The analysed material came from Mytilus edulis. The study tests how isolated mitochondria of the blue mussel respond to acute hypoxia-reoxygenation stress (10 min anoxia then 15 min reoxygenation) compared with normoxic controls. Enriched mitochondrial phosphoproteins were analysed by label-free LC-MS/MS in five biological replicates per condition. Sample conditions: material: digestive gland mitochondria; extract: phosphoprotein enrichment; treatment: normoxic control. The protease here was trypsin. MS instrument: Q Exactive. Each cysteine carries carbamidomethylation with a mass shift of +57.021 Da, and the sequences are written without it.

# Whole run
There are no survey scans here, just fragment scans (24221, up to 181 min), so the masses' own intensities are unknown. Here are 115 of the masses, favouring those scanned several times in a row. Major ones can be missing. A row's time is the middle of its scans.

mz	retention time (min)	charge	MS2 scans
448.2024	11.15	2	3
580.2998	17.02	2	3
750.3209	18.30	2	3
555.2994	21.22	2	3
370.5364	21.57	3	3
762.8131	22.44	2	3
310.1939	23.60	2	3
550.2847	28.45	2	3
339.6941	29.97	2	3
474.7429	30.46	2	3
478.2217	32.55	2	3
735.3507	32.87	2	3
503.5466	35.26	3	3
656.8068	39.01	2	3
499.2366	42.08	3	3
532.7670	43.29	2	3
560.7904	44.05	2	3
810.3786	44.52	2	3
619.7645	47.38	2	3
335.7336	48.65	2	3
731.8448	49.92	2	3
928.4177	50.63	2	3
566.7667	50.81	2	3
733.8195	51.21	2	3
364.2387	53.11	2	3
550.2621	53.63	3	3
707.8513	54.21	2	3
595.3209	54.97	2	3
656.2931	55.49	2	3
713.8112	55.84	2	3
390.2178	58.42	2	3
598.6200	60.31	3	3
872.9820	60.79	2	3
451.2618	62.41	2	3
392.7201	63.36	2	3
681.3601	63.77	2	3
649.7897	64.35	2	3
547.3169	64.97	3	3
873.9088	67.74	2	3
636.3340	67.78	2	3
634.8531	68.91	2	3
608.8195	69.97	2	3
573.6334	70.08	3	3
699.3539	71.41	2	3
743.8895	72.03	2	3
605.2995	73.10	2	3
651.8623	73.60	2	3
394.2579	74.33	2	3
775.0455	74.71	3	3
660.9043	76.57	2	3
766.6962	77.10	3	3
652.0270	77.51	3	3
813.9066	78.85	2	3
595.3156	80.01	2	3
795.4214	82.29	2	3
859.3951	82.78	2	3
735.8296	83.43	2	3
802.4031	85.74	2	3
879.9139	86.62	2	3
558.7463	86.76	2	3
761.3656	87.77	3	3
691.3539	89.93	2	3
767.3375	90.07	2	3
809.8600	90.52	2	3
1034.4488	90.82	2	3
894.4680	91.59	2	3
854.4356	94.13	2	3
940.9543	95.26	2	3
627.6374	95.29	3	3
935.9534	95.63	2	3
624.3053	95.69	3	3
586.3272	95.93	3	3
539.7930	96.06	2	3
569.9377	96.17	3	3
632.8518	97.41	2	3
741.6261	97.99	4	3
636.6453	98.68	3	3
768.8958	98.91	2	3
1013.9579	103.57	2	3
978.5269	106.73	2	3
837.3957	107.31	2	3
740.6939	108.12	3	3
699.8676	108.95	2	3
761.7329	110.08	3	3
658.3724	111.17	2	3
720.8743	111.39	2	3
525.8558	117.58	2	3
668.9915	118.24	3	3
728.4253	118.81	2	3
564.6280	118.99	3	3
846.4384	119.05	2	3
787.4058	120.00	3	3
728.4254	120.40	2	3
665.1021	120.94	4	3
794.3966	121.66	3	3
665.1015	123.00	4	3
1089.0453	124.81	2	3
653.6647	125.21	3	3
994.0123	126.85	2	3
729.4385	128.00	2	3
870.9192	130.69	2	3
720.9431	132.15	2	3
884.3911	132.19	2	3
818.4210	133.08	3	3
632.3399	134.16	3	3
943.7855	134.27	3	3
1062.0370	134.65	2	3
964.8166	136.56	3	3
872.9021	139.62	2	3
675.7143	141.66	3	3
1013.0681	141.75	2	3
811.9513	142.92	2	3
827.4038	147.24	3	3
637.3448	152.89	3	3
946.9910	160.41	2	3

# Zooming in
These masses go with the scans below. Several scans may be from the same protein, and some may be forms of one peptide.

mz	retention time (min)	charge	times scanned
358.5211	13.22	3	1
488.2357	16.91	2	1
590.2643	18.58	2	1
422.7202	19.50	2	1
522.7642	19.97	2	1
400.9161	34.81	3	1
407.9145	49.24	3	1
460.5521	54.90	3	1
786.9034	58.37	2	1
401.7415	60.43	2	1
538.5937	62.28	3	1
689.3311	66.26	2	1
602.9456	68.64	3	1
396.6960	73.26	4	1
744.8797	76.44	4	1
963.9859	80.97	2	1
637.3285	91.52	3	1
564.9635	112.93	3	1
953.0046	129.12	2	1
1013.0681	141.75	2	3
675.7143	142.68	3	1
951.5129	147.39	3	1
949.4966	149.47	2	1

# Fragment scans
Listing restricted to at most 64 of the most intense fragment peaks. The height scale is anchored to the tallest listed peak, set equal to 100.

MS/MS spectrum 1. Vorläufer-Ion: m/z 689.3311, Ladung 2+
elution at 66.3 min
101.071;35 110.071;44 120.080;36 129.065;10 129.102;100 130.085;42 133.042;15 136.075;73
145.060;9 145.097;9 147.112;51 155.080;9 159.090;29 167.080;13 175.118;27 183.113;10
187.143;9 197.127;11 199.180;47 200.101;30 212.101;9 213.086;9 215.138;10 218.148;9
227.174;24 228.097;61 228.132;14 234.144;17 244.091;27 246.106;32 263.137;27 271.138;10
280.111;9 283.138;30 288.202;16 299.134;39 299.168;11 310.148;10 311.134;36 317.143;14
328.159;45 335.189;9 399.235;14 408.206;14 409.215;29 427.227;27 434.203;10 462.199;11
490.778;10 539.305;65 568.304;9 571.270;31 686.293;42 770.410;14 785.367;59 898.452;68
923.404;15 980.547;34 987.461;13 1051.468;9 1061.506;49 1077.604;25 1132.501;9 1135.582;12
Hits:
- SGTAYLVDYSSSK (confident, 99%)
Annotated peaks: 147.112 = y1 | 234.144 = y2 | 408.206 = y4 | 571.270 = y5 | 686.293 = y6 | 785.367 = y7 | 898.452 = y8 | 1061.506 = y9 | 145.060 = b2 | 246.106 = b3 | 317.143 = b4 | 129.102 = y1-H2O | 130.085 = y1-NH3 | 228.097 = b3-H2O | 299.134 = b4-H2O | 462.199 = b5-H2O | 136.075 = imm(Y)

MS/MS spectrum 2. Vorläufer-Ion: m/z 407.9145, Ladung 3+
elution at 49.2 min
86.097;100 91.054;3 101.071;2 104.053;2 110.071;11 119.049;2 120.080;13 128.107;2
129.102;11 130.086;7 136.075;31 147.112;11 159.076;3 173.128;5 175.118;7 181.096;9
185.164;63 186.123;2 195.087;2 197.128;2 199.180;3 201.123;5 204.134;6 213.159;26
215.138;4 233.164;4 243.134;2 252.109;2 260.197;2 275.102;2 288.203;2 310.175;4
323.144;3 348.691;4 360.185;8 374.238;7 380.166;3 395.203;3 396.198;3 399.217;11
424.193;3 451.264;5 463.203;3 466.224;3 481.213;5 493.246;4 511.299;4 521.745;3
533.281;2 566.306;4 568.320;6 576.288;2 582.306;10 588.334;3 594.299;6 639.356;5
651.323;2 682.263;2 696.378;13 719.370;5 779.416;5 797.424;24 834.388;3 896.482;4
Hits:
- IVLVTGAGHGIGK (confident, 99%)
Annotated peaks: 147.112 = y1 | 204.134 = y2 | 374.238 = y4 | 511.299 = y5 | 568.320 = y6 | 639.356 = y7 | 696.378 = y8 | 348.691 = y8 2+ | 797.424 = y9 | 399.217 = y9 2+ | 896.482 = y10 | 213.159 = b2 | 129.102 = y1-H2O | 130.086 = y1-NH3 | 186.123 = y2-H2O | 779.416 = y9-H2O | 185.164 = a2 | 159.076 = int TG | 173.128 = int VT-CO | 195.087 = int GH | 201.123 = int VT | 252.109 = int GHG | 323.144 = int GAGH | 86.097 = imm(L/I) | 110.071 = imm(H)

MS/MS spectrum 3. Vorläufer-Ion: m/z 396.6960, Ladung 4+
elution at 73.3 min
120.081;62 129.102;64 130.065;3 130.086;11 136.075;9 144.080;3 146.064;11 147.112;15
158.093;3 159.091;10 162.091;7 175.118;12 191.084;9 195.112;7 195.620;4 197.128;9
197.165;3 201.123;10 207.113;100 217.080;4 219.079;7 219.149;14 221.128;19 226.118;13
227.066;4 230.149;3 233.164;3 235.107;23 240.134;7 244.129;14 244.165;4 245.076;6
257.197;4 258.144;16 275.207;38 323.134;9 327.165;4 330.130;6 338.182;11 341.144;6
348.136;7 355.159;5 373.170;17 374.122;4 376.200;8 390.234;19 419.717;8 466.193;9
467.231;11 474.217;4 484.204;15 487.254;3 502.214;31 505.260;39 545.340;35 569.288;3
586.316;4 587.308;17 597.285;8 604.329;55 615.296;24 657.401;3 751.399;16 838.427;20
Hits:
- KEDELMSFVDDKK (confident, 99%)
Annotated peaks: 147.112 = y1 | 275.207 = y2 | 390.234 = y3 | 195.620 = y3 2+ | 505.260 = y4 | 604.329 = y5 | 751.399 = y6 | 376.200 = y6 2+ | 838.427 = y7 | 419.717 = y7 2+ | 258.144 = b2 | 373.170 = b3 | 502.214 = b4 | 615.296 = b5 | 129.102 = y1-H2O | 130.086 = y1-NH3 | 257.197 = y2-H2O | 487.254 = y4-H2O | 244.129 = y4-H2O 2+ | 586.316 = y5-H2O | 587.308 = y5-NH3 | 240.134 = b2-H2O | 355.159 = b3-H2O | 484.204 = b4-H2O | 597.285 = b5-H2O | 230.149 = a2 | 474.217 = a4 | 191.084 = int MS-CO | 207.113 = int SF-CO | 217.080 = int ED-CO | 219.079 = int MS | 227.066 = int ED-H2O | 235.107 = int SF | 245.076 = int ED | 330.130 = int VDD | 120.081 = imm(F)

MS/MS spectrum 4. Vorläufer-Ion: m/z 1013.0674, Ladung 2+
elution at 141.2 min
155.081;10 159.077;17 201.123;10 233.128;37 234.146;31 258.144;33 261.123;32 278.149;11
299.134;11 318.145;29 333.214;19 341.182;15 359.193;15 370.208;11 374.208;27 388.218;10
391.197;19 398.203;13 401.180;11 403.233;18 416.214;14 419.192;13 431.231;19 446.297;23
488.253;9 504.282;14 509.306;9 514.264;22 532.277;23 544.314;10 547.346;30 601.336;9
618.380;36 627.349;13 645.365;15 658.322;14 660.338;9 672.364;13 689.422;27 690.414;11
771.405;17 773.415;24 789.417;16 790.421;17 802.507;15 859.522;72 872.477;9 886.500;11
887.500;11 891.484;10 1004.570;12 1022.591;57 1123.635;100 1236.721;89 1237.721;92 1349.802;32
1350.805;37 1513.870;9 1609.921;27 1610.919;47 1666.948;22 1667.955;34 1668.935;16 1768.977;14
Hits:
- TGVTGPYLLTYGLAATLVSK (confident, 99%)
Annotated peaks: 234.146 = y2 | 333.214 = y3 | 446.297 = y4 | 547.346 = y5 | 618.380 = y6 | 689.422 = y7 | 802.507 = y8 | 859.522 = y9 | 1022.591 = y10 | 1123.635 = y11 | 1236.721 = y12 | 1349.802 = y13 | 1609.921 = y15 | 1666.948 = y16 | 159.077 = b2 | 258.144 = b3 | 359.193 = b4 | 416.214 = b5 | 789.417 = b8 | 341.182 = b4-H2O | 398.203 = b5-H2O | 658.322 = b7-H2O | 771.405 = b8-H2O | 388.218 = a5 | 1004.570 = parent-NH3 2+ | 155.081 = int GP | 201.123 = int VT | 233.128 = int PY-CO | 261.123 = int PY | 318.145 = int GPY | 374.208 = int PYL | 419.192 = int TGPY | 431.231 = int GPYL | 1237.721 = y12 M+1 | 1350.805 = y13 M+1 | 1610.919 = y15 M+1 | 1667.955 = y16 M+1

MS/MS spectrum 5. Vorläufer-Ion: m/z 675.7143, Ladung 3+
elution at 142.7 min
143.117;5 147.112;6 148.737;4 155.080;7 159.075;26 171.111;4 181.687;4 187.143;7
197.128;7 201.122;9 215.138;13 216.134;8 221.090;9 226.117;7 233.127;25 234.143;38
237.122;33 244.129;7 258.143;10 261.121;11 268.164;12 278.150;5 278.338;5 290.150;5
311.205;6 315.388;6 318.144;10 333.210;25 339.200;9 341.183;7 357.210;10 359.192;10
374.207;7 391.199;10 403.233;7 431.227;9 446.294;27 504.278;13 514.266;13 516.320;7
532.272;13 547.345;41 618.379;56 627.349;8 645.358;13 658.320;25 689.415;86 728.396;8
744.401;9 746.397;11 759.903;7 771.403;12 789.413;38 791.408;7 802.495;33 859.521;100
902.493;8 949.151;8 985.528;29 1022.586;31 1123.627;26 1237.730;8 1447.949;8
Same neutral mass as scan 4, in a different charge state. Shared peaks include scan 4's y4, y5, y6, y7, y8, y9, y10 and y11.
Hits:
- TGVTGPYLLTYGLAATLVSK (confident, 99%)
Annotated peaks: 147.112 = y1 | 234.143 = y2 | 333.210 = y3 | 446.294 = y4 | 547.345 = y5 | 618.379 = y6 | 689.415 = y7 | 802.495 = y8 | 859.521 = y9 | 1022.586 = y10 | 1123.627 = y11 | 159.075 = b2 | 258.143 = b3 | 359.192 = b4 | 789.413 = b8 | 902.493 = b9 | 216.134 = y2-H2O | 215.138 = y4-NH3 2+ | 341.183 = b4-H2O | 658.320 = b7-H2O | 771.403 = b8-H2O | 985.528 = b10-H2O | 143.117 = int GL-CO | 155.080 = int GP | 171.111 = int GL | 201.122 = int VT | 221.090 = int YG | 226.117 = int AAT-H2O | 233.127 = int PY-CO | 244.129 = int AAT | 261.121 = int PY | 318.144 = int GPY | 357.210 = int LAAT | 374.207 = int PYL | 431.227 = int GPYL

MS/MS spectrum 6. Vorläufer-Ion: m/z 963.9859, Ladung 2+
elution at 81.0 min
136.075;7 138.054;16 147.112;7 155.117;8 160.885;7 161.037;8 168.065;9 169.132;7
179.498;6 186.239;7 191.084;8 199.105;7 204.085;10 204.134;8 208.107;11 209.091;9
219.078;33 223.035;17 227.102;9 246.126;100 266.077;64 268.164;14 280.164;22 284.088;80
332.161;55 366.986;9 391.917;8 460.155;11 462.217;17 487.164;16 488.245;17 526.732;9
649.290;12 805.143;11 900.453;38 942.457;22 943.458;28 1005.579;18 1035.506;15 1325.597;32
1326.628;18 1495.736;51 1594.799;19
Hits:
- M(ox)ALVGLGVDHDQLVEEGK at M+1 (fairly confident, 90%)
Annotated peaks: 147.112 = y1 | 204.134 = y2 | 462.217 = y4 | 1495.736 = y14 | 1594.799 = y15 | 219.078 = b2 | 332.161 = b3 | 488.245 = b5 | 268.164 = b3-CH4SO | 191.084 = a2

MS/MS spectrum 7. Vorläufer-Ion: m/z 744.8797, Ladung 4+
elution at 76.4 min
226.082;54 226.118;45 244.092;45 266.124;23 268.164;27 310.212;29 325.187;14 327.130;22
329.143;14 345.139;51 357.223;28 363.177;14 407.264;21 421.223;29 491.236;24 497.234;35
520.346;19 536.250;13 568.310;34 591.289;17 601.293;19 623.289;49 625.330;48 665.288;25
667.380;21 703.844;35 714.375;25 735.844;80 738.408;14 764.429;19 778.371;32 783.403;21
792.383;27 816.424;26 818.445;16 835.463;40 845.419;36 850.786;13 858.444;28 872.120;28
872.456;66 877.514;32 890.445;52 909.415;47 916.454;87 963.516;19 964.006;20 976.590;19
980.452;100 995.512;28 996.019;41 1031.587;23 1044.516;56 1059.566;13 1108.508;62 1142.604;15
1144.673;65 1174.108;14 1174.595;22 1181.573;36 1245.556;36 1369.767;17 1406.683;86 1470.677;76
Hits:
- SSSTPAVGGDKPLPVLPQHQAMIEDM(ox)VR (confident, 99%)
Annotated peaks: 421.223 = y3 | 536.250 = y4 | 665.288 = y5 | 778.371 = y6 | 909.415 = y7 | 980.452 = y8 | 1108.508 = y9 | 1245.556 = y10 | 623.289 = y10 2+ | 1470.677 = y12 | 735.844 = y12 2+ | 792.383 = y13 2+ | 890.445 = y15 2+ | 995.512 = y17 2+ | 1059.566 = y18 2+ | 1174.108 = y21 2+ | 872.120 = y24 3+ | 357.223 = y3-CH4SO | 601.293 = y5-CH4SO | 714.375 = y6-CH4SO | 845.419 = y7-CH4SO | 916.454 = y8-CH4SO | 1044.516 = y9-CH4SO | 1181.573 = y10-CH4SO | 591.289 = y10-CH4SO 2+ | 1406.683 = y12-CH4SO | 703.844 = y12-CH4SO 2+ | 858.444 = y15-CH4SO 2+ | 963.516 = y17-CH4SO 2+ | 244.092 = b3-H2O | 345.139 = b4-H2O | 268.164 = int PAV | 310.212 = int LPV | 325.187 = int PAVG | 329.143 = int VGGD | 363.177 = int PQH | 407.264 = int PLPV | 491.236 = int PQHQ | 497.234 = int PAVGGD | 520.346 = int PLPVL | 872.456 = y24 3+ M+1 | 996.019 = y17 2+ M+1

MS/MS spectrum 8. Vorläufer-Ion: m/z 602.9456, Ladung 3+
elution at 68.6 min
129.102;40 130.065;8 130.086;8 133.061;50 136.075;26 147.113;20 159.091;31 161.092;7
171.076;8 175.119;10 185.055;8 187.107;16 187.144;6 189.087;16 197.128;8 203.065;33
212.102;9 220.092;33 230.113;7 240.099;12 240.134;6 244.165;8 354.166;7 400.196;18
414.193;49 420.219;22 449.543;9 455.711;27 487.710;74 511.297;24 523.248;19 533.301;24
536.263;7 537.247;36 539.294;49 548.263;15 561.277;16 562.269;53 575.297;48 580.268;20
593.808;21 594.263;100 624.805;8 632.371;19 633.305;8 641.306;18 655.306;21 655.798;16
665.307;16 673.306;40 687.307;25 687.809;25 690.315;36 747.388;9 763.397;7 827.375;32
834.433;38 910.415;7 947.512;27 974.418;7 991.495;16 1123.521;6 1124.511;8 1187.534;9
Hits:
- RFEQEHM(ox)VNWITSN (confident, 99%)
Annotated peaks: 133.061 = y1 | 220.092 = y2 | 687.809 = y11 2+ | 561.277 = b4 | 690.315 = b5 | 827.375 = b6 | 414.193 = b6 2+ | 974.418 = b7 | 487.710 = b7 2+ | 537.247 = b8 2+ | 1187.534 = b9 | 594.263 = b9 2+ | 687.307 = b10 2+ | 203.065 = y2-NH3 | 910.415 = b7-CH4SO | 1123.521 = b9-CH4SO | 161.092 = int TS-CO | 171.076 = int TS-H2O | 189.087 = int TS | 400.196 = int VNW | 159.091 = imm(W)

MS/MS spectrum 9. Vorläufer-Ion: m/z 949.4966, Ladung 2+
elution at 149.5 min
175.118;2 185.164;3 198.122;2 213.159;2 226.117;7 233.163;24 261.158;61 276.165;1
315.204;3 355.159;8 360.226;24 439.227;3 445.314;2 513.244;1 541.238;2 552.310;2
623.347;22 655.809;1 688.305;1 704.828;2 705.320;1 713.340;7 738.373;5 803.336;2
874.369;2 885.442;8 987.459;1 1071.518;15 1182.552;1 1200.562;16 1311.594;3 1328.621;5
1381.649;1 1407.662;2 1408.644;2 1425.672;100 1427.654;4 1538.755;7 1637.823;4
Hits:
- FLVIPQEWFDALYTR (confident, 99%)
Annotated peaks: 175.118 = y1 | 276.165 = y2 | 439.227 = y3 | 552.310 = y4 | 623.347 = y5 | 738.373 = y6 | 885.442 = y7 | 1071.518 = y8 | 1200.562 = y9 | 1328.621 = y10 | 1425.672 = y11 | 713.340 = y11 2+ | 1538.755 = y12 | 1637.823 = y13 | 261.158 = b2 | 360.226 = b3 | 1182.552 = y9-H2O | 1311.594 = y10-NH3 | 655.809 = y10-H2O 2+ | 1407.662 = y11-H2O | 1408.644 = y11-NH3 | 704.828 = y11-NH3 2+ | 233.163 = a2 | 185.164 = int LV-CO | 198.122 = int PQ-CO | 213.159 = int LV | 226.117 = int PQ | 355.159 = int PQE | 541.238 = int PQEW | 688.305 = int PQEWF | 803.336 = int PQEWFD

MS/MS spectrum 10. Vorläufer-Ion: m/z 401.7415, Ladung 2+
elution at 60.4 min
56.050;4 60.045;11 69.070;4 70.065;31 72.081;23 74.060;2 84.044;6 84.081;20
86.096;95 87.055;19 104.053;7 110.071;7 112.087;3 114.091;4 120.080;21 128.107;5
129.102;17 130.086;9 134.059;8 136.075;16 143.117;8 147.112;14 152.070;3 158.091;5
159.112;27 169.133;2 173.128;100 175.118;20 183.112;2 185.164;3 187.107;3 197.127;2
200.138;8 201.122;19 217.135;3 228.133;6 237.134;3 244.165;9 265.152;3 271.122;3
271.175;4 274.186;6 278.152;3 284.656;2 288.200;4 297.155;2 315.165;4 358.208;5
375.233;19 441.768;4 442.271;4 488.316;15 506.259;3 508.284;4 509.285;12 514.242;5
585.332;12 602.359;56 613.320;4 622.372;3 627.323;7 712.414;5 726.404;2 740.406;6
Hits:
- SLNISLR (confident, 98%)
Annotated peaks: 175.118 = y1 | 288.200 = y2 | 375.233 = y3 | 488.316 = y4 | 602.359 = y5 | 201.122 = b2 | 315.165 = b3 | 158.091 = y1-NH3 | 271.175 = y2-NH3 | 358.208 = y3-NH3 | 585.332 = y5-NH3 | 183.112 = b2-H2O | 297.155 = b3-H2O | 60.045 = a1 | 173.128 = a2 | 200.138 = int LN-CO | 228.133 = int LN | 86.096 = imm(L/I) | 87.055 = imm(N) | 112.087 = imm(R-NH3)

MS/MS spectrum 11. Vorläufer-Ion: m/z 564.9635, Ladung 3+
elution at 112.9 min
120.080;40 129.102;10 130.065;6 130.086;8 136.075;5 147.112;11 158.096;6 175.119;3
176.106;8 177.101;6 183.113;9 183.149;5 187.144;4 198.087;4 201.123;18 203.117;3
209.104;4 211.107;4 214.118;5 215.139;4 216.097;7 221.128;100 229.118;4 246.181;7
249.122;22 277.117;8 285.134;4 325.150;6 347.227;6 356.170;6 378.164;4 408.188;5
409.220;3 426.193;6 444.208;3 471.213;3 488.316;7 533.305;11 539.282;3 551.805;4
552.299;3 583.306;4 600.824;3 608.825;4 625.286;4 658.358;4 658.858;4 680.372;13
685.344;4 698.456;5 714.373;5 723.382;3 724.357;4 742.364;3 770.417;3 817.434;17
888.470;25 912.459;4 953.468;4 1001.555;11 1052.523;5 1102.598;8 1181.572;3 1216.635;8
Hits:
- TFEVNTLAHFWTVK (confident, 99%)
Annotated peaks: 147.112 = y1 | 246.181 = y2 | 347.227 = y3 | 533.305 = y4 | 680.372 = y5 | 817.434 = y6 | 409.220 = y6 2+ | 888.470 = y7 | 1001.555 = y8 | 1102.598 = y9 | 551.805 = y9 2+ | 1216.635 = y10 | 608.825 = y10 2+ | 658.358 = y11 2+ | 249.122 = b2 | 378.164 = b3 | 724.357 = b12 2+ | 129.102 = y1-H2O | 130.086 = y1-NH3 | 714.373 = y12-NH3 2+ | 221.128 = a2 | 183.113 = int TV-H2O | 187.144 = int TL-CO | 198.087 = int NT-H2O | 201.123 = int TV | 209.104 = int AH | 211.107 = int EV-H2O | 214.118 = int VN | 215.139 = int TL | 216.097 = int NT | 229.118 = int EV | 277.117 = int FE | 285.134 = int HF | 356.170 = int AHF | 444.208 = int EVNT | 471.213 = int HFW | 120.080 = imm(F) | 658.858 = y11 2+ M+1

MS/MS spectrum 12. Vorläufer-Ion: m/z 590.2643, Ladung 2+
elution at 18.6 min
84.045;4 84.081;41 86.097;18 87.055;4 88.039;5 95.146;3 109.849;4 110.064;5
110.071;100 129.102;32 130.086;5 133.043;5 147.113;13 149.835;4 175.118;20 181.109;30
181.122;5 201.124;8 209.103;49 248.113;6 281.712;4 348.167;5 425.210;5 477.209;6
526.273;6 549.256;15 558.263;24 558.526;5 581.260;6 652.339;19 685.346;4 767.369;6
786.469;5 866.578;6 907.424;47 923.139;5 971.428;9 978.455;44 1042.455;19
Hits:
- HAGM(ox)DVQSYR (confident, 99%)
Annotated peaks: 175.118 = y1 | 425.210 = y3 | 652.339 = y5 | 767.369 = y6 | 971.428 = y8 | 1042.455 = y9 | 209.103 = b2 | 907.424 = y8-CH4SO | 477.209 = y8-H2O 2+ | 978.455 = y9-CH4SO | 248.113 = b3-H2O | 181.109 = a2 | 558.263 = parent-CH4SO 2+ | 581.260 = parent-H2O 2+ | 84.045 = imm(Q-NH3) | 88.039 = imm(D) | 110.071 = imm(H)

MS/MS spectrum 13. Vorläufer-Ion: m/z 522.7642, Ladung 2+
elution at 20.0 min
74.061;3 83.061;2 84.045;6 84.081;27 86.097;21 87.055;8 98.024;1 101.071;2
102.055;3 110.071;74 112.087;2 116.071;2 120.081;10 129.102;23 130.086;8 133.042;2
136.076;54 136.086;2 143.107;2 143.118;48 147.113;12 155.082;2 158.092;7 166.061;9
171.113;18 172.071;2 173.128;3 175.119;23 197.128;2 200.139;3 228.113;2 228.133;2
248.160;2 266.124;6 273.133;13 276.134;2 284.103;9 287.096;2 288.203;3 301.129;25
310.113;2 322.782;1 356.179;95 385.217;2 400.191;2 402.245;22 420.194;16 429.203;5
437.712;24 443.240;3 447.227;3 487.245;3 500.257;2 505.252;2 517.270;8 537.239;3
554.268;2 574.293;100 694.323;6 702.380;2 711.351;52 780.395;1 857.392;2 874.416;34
Hits:
- AVYHGDNLR (confident, 99%)
Annotated peaks: 175.119 = y1 | 288.203 = y2 | 402.245 = y3 | 517.270 = y4 | 574.293 = y5 | 711.351 = y6 | 356.179 = y6 2+ | 874.416 = y7 | 437.712 = y7 2+ | 487.245 = y8 2+ | 171.113 = b2 | 158.092 = y1-NH3 | 385.217 = y3-NH3 | 694.323 = y6-NH3 | 857.392 = y7-NH3 | 143.118 = a2 | 200.139 = int NL-CO | 228.133 = int NL | 273.133 = int YH-CO | 287.096 = int GDN | 301.129 = int YH | 310.113 = int HGD | 86.097 = imm(L/I) | 87.055 = imm(N) | 110.071 = imm(H) | 112.087 = imm(R-NH3) | 136.076 = imm(Y)

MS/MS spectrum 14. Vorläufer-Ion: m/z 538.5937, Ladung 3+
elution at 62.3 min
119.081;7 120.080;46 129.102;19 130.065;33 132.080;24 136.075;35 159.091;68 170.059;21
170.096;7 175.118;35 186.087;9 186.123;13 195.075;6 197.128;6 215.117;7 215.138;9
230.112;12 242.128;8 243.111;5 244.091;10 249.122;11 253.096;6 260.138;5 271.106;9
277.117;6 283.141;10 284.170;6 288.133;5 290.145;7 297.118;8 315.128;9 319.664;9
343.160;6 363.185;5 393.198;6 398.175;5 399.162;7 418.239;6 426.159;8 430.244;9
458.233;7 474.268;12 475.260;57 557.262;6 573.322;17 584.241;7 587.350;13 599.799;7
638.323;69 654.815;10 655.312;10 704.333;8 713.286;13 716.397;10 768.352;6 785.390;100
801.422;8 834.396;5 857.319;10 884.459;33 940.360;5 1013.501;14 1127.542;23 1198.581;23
Hits:
- WTQANEVFYGKDR (confident, 99%)
Annotated peaks: 175.118 = y1 | 290.145 = y2 | 418.239 = y3 | 475.260 = y4 | 638.323 = y5 | 319.664 = y5 2+ | 785.390 = y6 | 393.198 = y6 2+ | 884.459 = y7 | 1013.501 = y8 | 1127.542 = y9 | 1198.581 = y10 | 599.799 = y10 2+ | 288.133 = b2 | 458.233 = y4-NH3 | 654.815 = y11-H2O 2+ | 655.312 = y11-NH3 2+ | 399.162 = b3-NH3 | 584.241 = b5-NH3 | 713.286 = b6-NH3 | 260.138 = a2 | 186.087 = int AN | 186.123 = int GK | 230.112 = int TQ | 244.091 = int NE | 297.118 = int ANE-H2O | 315.128 = int ANE | 343.160 = int NEV | 120.080 = imm(F) | 136.075 = imm(Y) | 159.091 = imm(W)

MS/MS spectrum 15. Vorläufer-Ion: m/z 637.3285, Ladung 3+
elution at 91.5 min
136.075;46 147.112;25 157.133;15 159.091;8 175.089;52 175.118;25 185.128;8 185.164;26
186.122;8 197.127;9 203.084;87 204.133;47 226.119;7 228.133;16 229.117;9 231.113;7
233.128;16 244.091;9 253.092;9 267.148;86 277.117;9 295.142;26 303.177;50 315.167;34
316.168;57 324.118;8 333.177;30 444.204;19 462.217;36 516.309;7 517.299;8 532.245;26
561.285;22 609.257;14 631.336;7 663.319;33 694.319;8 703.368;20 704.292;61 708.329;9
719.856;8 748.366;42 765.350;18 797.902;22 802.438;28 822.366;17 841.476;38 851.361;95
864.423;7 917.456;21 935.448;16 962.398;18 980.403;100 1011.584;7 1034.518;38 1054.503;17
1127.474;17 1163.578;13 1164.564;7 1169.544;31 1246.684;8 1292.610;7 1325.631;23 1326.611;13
Hits:
- MALVGLGVDHDQLVEEGK (confident, 99%)
Annotated peaks: 147.112 = y1 | 204.133 = y2 | 333.177 = y3 | 462.217 = y4 | 561.285 = y5 | 802.438 = y7 | 917.456 = y8 | 1054.503 = y9 | 1169.544 = y10 | 1325.631 = y12 | 663.319 = y12 2+ | 719.856 = y13 2+ | 748.366 = y14 2+ | 797.902 = y15 2+ | 203.084 = b2 | 316.168 = b3 | 186.122 = y2-H2O | 315.167 = y3-H2O | 444.204 = y4-H2O | 175.089 = a2 | 228.133 = int GLG

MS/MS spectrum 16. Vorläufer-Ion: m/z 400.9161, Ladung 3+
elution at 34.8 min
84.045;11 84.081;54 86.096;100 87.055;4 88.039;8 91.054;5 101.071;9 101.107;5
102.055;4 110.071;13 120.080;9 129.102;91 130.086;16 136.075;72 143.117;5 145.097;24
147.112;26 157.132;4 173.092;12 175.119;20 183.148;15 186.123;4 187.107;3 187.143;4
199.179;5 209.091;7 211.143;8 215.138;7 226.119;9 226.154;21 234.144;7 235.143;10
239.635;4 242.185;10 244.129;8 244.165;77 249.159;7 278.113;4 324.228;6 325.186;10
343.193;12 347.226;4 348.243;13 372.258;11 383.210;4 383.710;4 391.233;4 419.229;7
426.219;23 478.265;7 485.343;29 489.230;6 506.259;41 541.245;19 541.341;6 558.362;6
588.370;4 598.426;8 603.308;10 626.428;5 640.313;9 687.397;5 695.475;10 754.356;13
Hits:
- DKVYPILKPK (confident, 99%)
Annotated peaks: 147.112 = y1 | 244.165 = y2 | 372.258 = y3 | 485.343 = y4 | 598.426 = y5 | 695.475 = y6 | 348.243 = y6 2+ | 244.129 = b2 | 343.193 = b3 | 506.259 = b4 | 603.308 = b5 | 129.102 = y1-H2O | 130.086 = y1-NH3 | 226.154 = y2-H2O | 226.119 = b2-H2O | 325.186 = b3-H2O | 489.230 = b4-NH3 | 88.039 = a1 | 478.265 = a4 | 183.148 = int PI-CO | 211.143 = int PI | 242.185 = int LK | 324.228 = int PIL | 391.233 = int KVY | 84.081 = imm(K-NH3) | 86.096 = imm(L/I) | 101.107 = imm(K) | 136.075 = imm(Y)

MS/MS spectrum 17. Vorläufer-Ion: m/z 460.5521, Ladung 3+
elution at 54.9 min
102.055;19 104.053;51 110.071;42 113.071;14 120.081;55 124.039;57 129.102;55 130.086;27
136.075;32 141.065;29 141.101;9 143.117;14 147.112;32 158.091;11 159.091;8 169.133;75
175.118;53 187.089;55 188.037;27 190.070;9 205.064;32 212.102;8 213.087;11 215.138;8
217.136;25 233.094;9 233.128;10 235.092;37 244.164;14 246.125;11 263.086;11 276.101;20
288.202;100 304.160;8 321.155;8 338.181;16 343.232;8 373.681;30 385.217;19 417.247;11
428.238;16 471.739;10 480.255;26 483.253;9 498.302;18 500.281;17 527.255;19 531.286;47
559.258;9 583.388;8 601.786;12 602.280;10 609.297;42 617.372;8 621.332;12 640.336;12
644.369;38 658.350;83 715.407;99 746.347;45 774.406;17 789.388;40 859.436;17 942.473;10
Hits:
- LMEM(ox)IHEAAYR (tentative, 60%)
- LM(ox)EMIHEAAYR (doubtful, 35%)
Localization is not certain.
Annotated peaks (top candidate): 175.118 = y1 | 338.181 = y2 | 480.255 = y4 | 609.297 = y5 | 373.681 = y6 2+ | 859.436 = y7 | 158.091 = y1-NH3 | 321.155 = y2-NH3 | 942.473 = y8-CH4SO | 559.258 = y9-H2O 2+ | 217.136 = a2 | 102.055 = imm(E) | 104.053 = imm(M) | 110.071 = imm(H) | 136.075 = imm(Y)

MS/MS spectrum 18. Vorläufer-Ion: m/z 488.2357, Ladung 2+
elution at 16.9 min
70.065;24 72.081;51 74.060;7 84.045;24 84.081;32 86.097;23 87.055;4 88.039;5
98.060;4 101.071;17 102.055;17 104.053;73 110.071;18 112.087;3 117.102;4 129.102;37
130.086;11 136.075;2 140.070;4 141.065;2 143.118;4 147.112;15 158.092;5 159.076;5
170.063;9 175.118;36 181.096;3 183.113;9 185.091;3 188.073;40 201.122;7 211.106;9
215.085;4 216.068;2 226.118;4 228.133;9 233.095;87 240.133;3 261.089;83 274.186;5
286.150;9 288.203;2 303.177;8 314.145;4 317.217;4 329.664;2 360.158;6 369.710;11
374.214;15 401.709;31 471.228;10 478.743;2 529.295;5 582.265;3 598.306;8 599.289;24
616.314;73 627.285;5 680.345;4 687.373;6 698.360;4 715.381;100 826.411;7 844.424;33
Hits:
- MEVQNAQR (confident, 99%)
Annotated peaks: 175.118 = y1 | 303.177 = y2 | 374.214 = y3 | 616.314 = y5 | 715.381 = y6 | 844.424 = y7 | 261.089 = b2 | 360.158 = b3 | 158.092 = y1-NH3 | 286.150 = y2-NH3 | 471.228 = y4-NH3 | 599.289 = y5-NH3 | 698.360 = y6-NH3 | 826.411 = y7-H2O | 233.095 = a2 | 228.133 = int VQ | 314.145 = int QNA | 72.081 = imm(V) | 84.045 = imm(E-H2O) | 87.055 = imm(N) | 101.071 = imm(Q) | 102.055 = imm(E) | 104.053 = imm(M) | 112.087 = imm(R-NH3)

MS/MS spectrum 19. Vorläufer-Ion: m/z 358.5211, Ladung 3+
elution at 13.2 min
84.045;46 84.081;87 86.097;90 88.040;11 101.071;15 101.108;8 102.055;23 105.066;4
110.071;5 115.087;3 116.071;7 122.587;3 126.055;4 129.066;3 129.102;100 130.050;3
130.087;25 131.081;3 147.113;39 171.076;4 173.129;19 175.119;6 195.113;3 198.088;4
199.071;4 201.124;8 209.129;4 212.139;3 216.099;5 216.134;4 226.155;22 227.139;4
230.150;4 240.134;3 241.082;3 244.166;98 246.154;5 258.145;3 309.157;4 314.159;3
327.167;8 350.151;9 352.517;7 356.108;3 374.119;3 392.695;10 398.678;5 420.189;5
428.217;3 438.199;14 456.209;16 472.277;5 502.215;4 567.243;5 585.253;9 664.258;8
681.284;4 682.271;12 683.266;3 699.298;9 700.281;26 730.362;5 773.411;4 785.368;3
Hits:
- QSKEEDIPK (confident, 99%)
Annotated peaks: 147.113 = y1 | 244.166 = y2 | 122.587 = y2 2+ | 472.277 = y4 | 730.362 = y6 | 216.099 = b2 | 129.102 = y1-H2O | 130.087 = y1-NH3 | 226.155 = y2-H2O | 227.139 = y2-NH3 | 198.088 = b2-H2O | 199.071 = b2-NH3 | 327.167 = b3-NH3 | 456.209 = b4-NH3 | 585.253 = b5-NH3 | 699.298 = b6-H2O | 700.281 = b6-NH3 | 350.151 = b6-H2O 2+ | 101.071 = a1 | 352.517 = parent-H2O 3+ | 216.134 = int SK | 230.150 = int KE-CO | 240.134 = int KE-H2O | 258.145 = int KE | 356.108 = int EED-H2O | 374.119 = int EED | 502.215 = int KEED | 84.045 = imm(E-H2O) | 84.081 = imm(K-NH3) | 86.097 = imm(L/I) | 88.040 = imm(D) | 101.108 = imm(K) | 102.055 = imm(E)

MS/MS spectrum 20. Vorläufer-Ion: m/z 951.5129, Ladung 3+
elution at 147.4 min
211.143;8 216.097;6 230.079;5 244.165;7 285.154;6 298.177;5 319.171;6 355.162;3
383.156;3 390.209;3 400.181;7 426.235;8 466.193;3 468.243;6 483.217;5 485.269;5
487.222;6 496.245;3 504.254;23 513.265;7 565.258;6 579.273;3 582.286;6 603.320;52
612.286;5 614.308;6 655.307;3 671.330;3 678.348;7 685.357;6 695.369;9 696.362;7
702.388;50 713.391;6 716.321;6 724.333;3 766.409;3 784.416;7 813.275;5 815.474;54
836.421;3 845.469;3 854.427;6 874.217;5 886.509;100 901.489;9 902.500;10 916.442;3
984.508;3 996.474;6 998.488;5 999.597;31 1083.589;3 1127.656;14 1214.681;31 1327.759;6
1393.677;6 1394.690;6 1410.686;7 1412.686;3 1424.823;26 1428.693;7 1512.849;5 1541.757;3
Hits:
- LDNGLTVASLENNSPISQIALVVNAGSR (confident, 99%)
Annotated peaks: 319.171 = y3 | 390.209 = y4 | 504.254 = y5 | 603.320 = y6 | 702.388 = y7 | 815.474 = y8 | 886.509 = y9 | 999.597 = y10 | 1127.656 = y11 | 1214.681 = y12 | 1327.759 = y13 | 1424.823 = y14 | 400.181 = b4 | 513.265 = b5 | 614.308 = b6 | 713.391 = b7 | 784.416 = b8 | 1428.693 = b14 | 487.222 = y5-NH3 | 685.357 = y7-NH3 | 383.156 = b4-NH3 | 496.245 = b5-NH3 | 695.369 = b7-H2O | 696.362 = b7-NH3 | 766.409 = b8-H2O | 854.427 = b9-NH3 | 1410.686 = b14-H2O | 485.269 = a5 | 211.143 = int PI | 216.097 = int SQ | 230.079 = int DN | 285.154 = int NGL | 298.177 = int SPI | 426.235 = int PISQ

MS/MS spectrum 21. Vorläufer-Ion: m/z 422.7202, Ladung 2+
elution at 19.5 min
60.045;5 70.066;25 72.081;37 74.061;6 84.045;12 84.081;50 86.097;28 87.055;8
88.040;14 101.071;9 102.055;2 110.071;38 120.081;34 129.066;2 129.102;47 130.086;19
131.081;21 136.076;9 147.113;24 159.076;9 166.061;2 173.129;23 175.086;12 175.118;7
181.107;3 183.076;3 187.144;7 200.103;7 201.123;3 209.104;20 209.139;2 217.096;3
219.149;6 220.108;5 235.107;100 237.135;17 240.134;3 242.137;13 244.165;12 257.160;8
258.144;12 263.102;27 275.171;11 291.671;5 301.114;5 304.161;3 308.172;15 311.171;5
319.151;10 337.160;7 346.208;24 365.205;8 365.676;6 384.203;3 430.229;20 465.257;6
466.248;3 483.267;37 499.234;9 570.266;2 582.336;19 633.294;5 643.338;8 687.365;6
Hits:
- DFVHAQK (confident, 99%)
Annotated peaks: 147.113 = y1 | 275.171 = y2 | 346.208 = y3 | 483.267 = y4 | 242.137 = y4 2+ | 582.336 = y5 | 291.671 = y5 2+ | 365.205 = y6 2+ | 263.102 = b2 | 499.234 = b4 | 570.266 = b5 | 129.102 = y1-H2O | 130.086 = y1-NH3 | 257.160 = y2-H2O | 258.144 = y2-NH3 | 465.257 = y4-H2O | 88.040 = a1 | 235.107 = a2 | 181.107 = int HA-CO | 200.103 = int AQ | 209.104 = int HA | 209.139 = int VH-CO | 237.135 = int VH | 308.172 = int VHA | 337.160 = int HAQ | 384.203 = int FVH | 72.081 = imm(V) | 84.045 = imm(Q-NH3) | 84.081 = imm(K-NH3) | 101.071 = imm(Q) | 110.071 = imm(H) | 120.081 = imm(F)

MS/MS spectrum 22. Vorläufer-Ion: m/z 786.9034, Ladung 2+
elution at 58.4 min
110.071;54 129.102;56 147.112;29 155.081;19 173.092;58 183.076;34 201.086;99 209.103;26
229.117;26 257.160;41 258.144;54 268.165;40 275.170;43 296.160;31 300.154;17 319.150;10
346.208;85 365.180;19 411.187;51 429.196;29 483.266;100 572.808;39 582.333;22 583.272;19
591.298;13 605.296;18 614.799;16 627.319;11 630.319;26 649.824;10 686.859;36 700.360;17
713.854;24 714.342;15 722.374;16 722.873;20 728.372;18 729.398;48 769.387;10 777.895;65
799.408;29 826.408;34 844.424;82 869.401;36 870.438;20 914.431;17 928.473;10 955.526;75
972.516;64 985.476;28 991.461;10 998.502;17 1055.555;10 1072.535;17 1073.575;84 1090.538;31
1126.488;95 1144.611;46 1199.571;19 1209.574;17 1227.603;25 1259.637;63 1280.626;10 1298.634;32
Relative to scan 21, this peptide measures about 728.37 Da heavier. Shared peaks include that scan's y1, y2, y3, y4 and y5. Shifted by that mass: scan 21's b2 to 991.461 (b9 here), b4 to 1227.603 (b11 here), b5 to 1298.634 (b12 here).
Hits:
- EALDATKDFVHAQK (confident, 99%)
Annotated peaks: 147.112 = y1 | 275.170 = y2 | 346.208 = y3 | 483.266 = y4 | 582.333 = y5 | 729.398 = y6 | 844.424 = y7 | 972.516 = y8 | 1073.575 = y9 | 1144.611 = y10 | 572.808 = y10 2+ | 1259.637 = y11 | 630.319 = y11 2+ | 686.859 = y12 2+ | 722.374 = y13 2+ | 201.086 = b2 | 429.196 = b4 | 991.461 = b9 | 1090.538 = b10 | 1227.603 = b11 | 1298.634 = b12 | 649.824 = b12 2+ | 713.854 = b13 2+ | 129.102 = y1-H2O | 257.160 = y2-H2O | 258.144 = y2-NH3 | 1055.555 = y9-H2O | 183.076 = b2-H2O | 296.160 = b3-H2O | 411.187 = b4-H2O | 583.272 = b6-H2O | 1072.535 = b10-H2O | 1209.574 = b11-H2O | 605.296 = b11-H2O 2+ | 1280.626 = b12-H2O | 173.092 = a2 | 777.895 = parent-H2O 2+ | 209.103 = int HA | 229.117 = int LD | 300.154 = int ALD | 110.071 = imm(H) | 722.873 = y13 2+ M+1

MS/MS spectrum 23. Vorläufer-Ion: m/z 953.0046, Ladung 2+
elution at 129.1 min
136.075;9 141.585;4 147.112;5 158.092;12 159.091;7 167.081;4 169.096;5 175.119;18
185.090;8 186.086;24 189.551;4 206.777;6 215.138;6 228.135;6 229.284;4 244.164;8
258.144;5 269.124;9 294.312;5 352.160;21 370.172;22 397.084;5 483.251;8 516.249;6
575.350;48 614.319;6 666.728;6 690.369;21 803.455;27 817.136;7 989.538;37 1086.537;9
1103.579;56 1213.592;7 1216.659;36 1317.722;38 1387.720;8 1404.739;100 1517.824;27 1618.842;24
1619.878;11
Hits:
- NATTLSTLNWLDTSLVR (confident, 99%)
Annotated peaks: 175.119 = y1 | 575.350 = y5 | 690.369 = y6 | 803.455 = y7 | 989.538 = y8 | 1103.579 = y9 | 1216.659 = y10 | 1317.722 = y11 | 1404.739 = y12 | 1517.824 = y13 | 186.086 = b2 | 1086.537 = y9-NH3 | 1387.720 = y12-NH3 | 269.124 = b3-H2O | 370.172 = b4-H2O | 483.251 = b5-H2O | 158.092 = a2 | 215.138 = int TL | 228.135 = int LN | 159.091 = imm(W)

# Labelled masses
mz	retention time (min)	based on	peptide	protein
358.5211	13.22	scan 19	QSKEEDIPK	Thioredoxin-related transmembrane protein 1,Thioredoxin-related transmembrane protein 4 (A0A8S3VL69)
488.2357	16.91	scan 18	MEVQNAQR	ATP synthase subunit b (A0A8S3S1F7)
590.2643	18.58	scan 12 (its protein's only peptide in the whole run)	HAGM(ox)DVQSYR	Aspartate aminotransferase (A0A8S3R3X9) (rests on one peptide)
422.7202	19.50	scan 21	DFVHAQK	ATP synthase subunit b (A0A8S3S1F7)
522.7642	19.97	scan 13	AVYHGDNLR	QCR2 (A0A8S3U2W9)
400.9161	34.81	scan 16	DKVYPILKPK	Short-chain dehydrogenase/reductase 3 (A0A8S3TJ33)
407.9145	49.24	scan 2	IVLVTGAGHGIGK	Short-chain dehydrogenase/reductase 3 (A0A8S3TJ33)
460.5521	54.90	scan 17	LMEM(ox)IHEAAYR (site uncertain)	QCR2 (A0A8S3U2W9)
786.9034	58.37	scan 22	EALDATKDFVHAQK	ATP synthase subunit b (A0A8S3S1F7)
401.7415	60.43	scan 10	SLNISLR	Short-chain dehydrogenase/reductase 3 (A0A8S3TJ33)
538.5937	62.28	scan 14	WTQANEVFYGKDR	ATP synthase subunit b (A0A8S3S1F7)
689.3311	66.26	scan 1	SGTAYLVDYSSSK	a variant or close relative of Short-chain dehydrogenase/reductase 3 (A0A8S3TJ33)
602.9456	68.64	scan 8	RFEQEHM(ox)VNWITSN	ATP synthase subunit b (A0A8S3S1F7)
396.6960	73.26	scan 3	KEDELMSFVDDKK	Thioredoxin-related transmembrane protein 1,Thioredoxin-related transmembrane protein 4 (A0A8S3VL69)
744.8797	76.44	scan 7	SSSTPAVGGDKPLPVLPQHQAMIEDM(ox)VR	ATP synthase subunit b (A0A8S3S1F7)
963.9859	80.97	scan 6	M(ox)ALVGLGVDHDQLVEEGK at M+1	QCR2 (A0A8S3U2W9)
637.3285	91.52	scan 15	MALVGLGVDHDQLVEEGK	QCR2 (A0A8S3U2W9)
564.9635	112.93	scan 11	TFEVNTLAHFWTVK	Short-chain dehydrogenase/reductase 3 (A0A8S3TJ33)
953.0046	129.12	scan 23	NATTLSTLNWLDTSLVR	QCR2 (A0A8S3U2W9)
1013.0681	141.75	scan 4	TGVTGPYLLTYGLAATLVSK	ATP synthase subunit b (A0A8S3S1F7)
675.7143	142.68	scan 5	TGVTGPYLLTYGLAATLVSK	ATP synthase subunit b (A0A8S3S1F7)
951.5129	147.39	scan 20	LDNGLTVASLENNSPISQIALVVNAGSR	QCR2 (A0A8S3U2W9)
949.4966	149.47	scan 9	FLVIPQEWFDALYTR	ATP synthase subunit b (A0A8S3S1F7)

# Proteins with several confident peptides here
- Scans 1, 2, 10, 11 and 16: 5 peptides of Short-chain dehydrogenase/reductase 3 (MEDL_43176, A0A8S3TJ33) or of its close relatives.
- Scans 3 and 19: 2 peptides of Thioredoxin-related transmembrane protein 1,Thioredoxin-related transmembrane protein 4 (MEDL_69172, A0A8S3VL69). These scans cover residues 88-100 and 228-236 of its 254 residues.
- Scans 4, 5, 7, 8, 9, 14, 18, 21 and 22: 8 peptides of ATP synthase subunit b (MEDL_26226, A0A8S3S1F7). These scans cover residues 30-70, 89-123, 192-205 and 235-256 of its 288 residues.
- Scans 6, 13, 15, 17, 20 and 23: 5 peptides of QCR2 (MEDL_49481, A0A8S3U2W9). These scans cover residues 42-69, 84-100, 176-186, 214-231 and 249-257 of its 531 residues.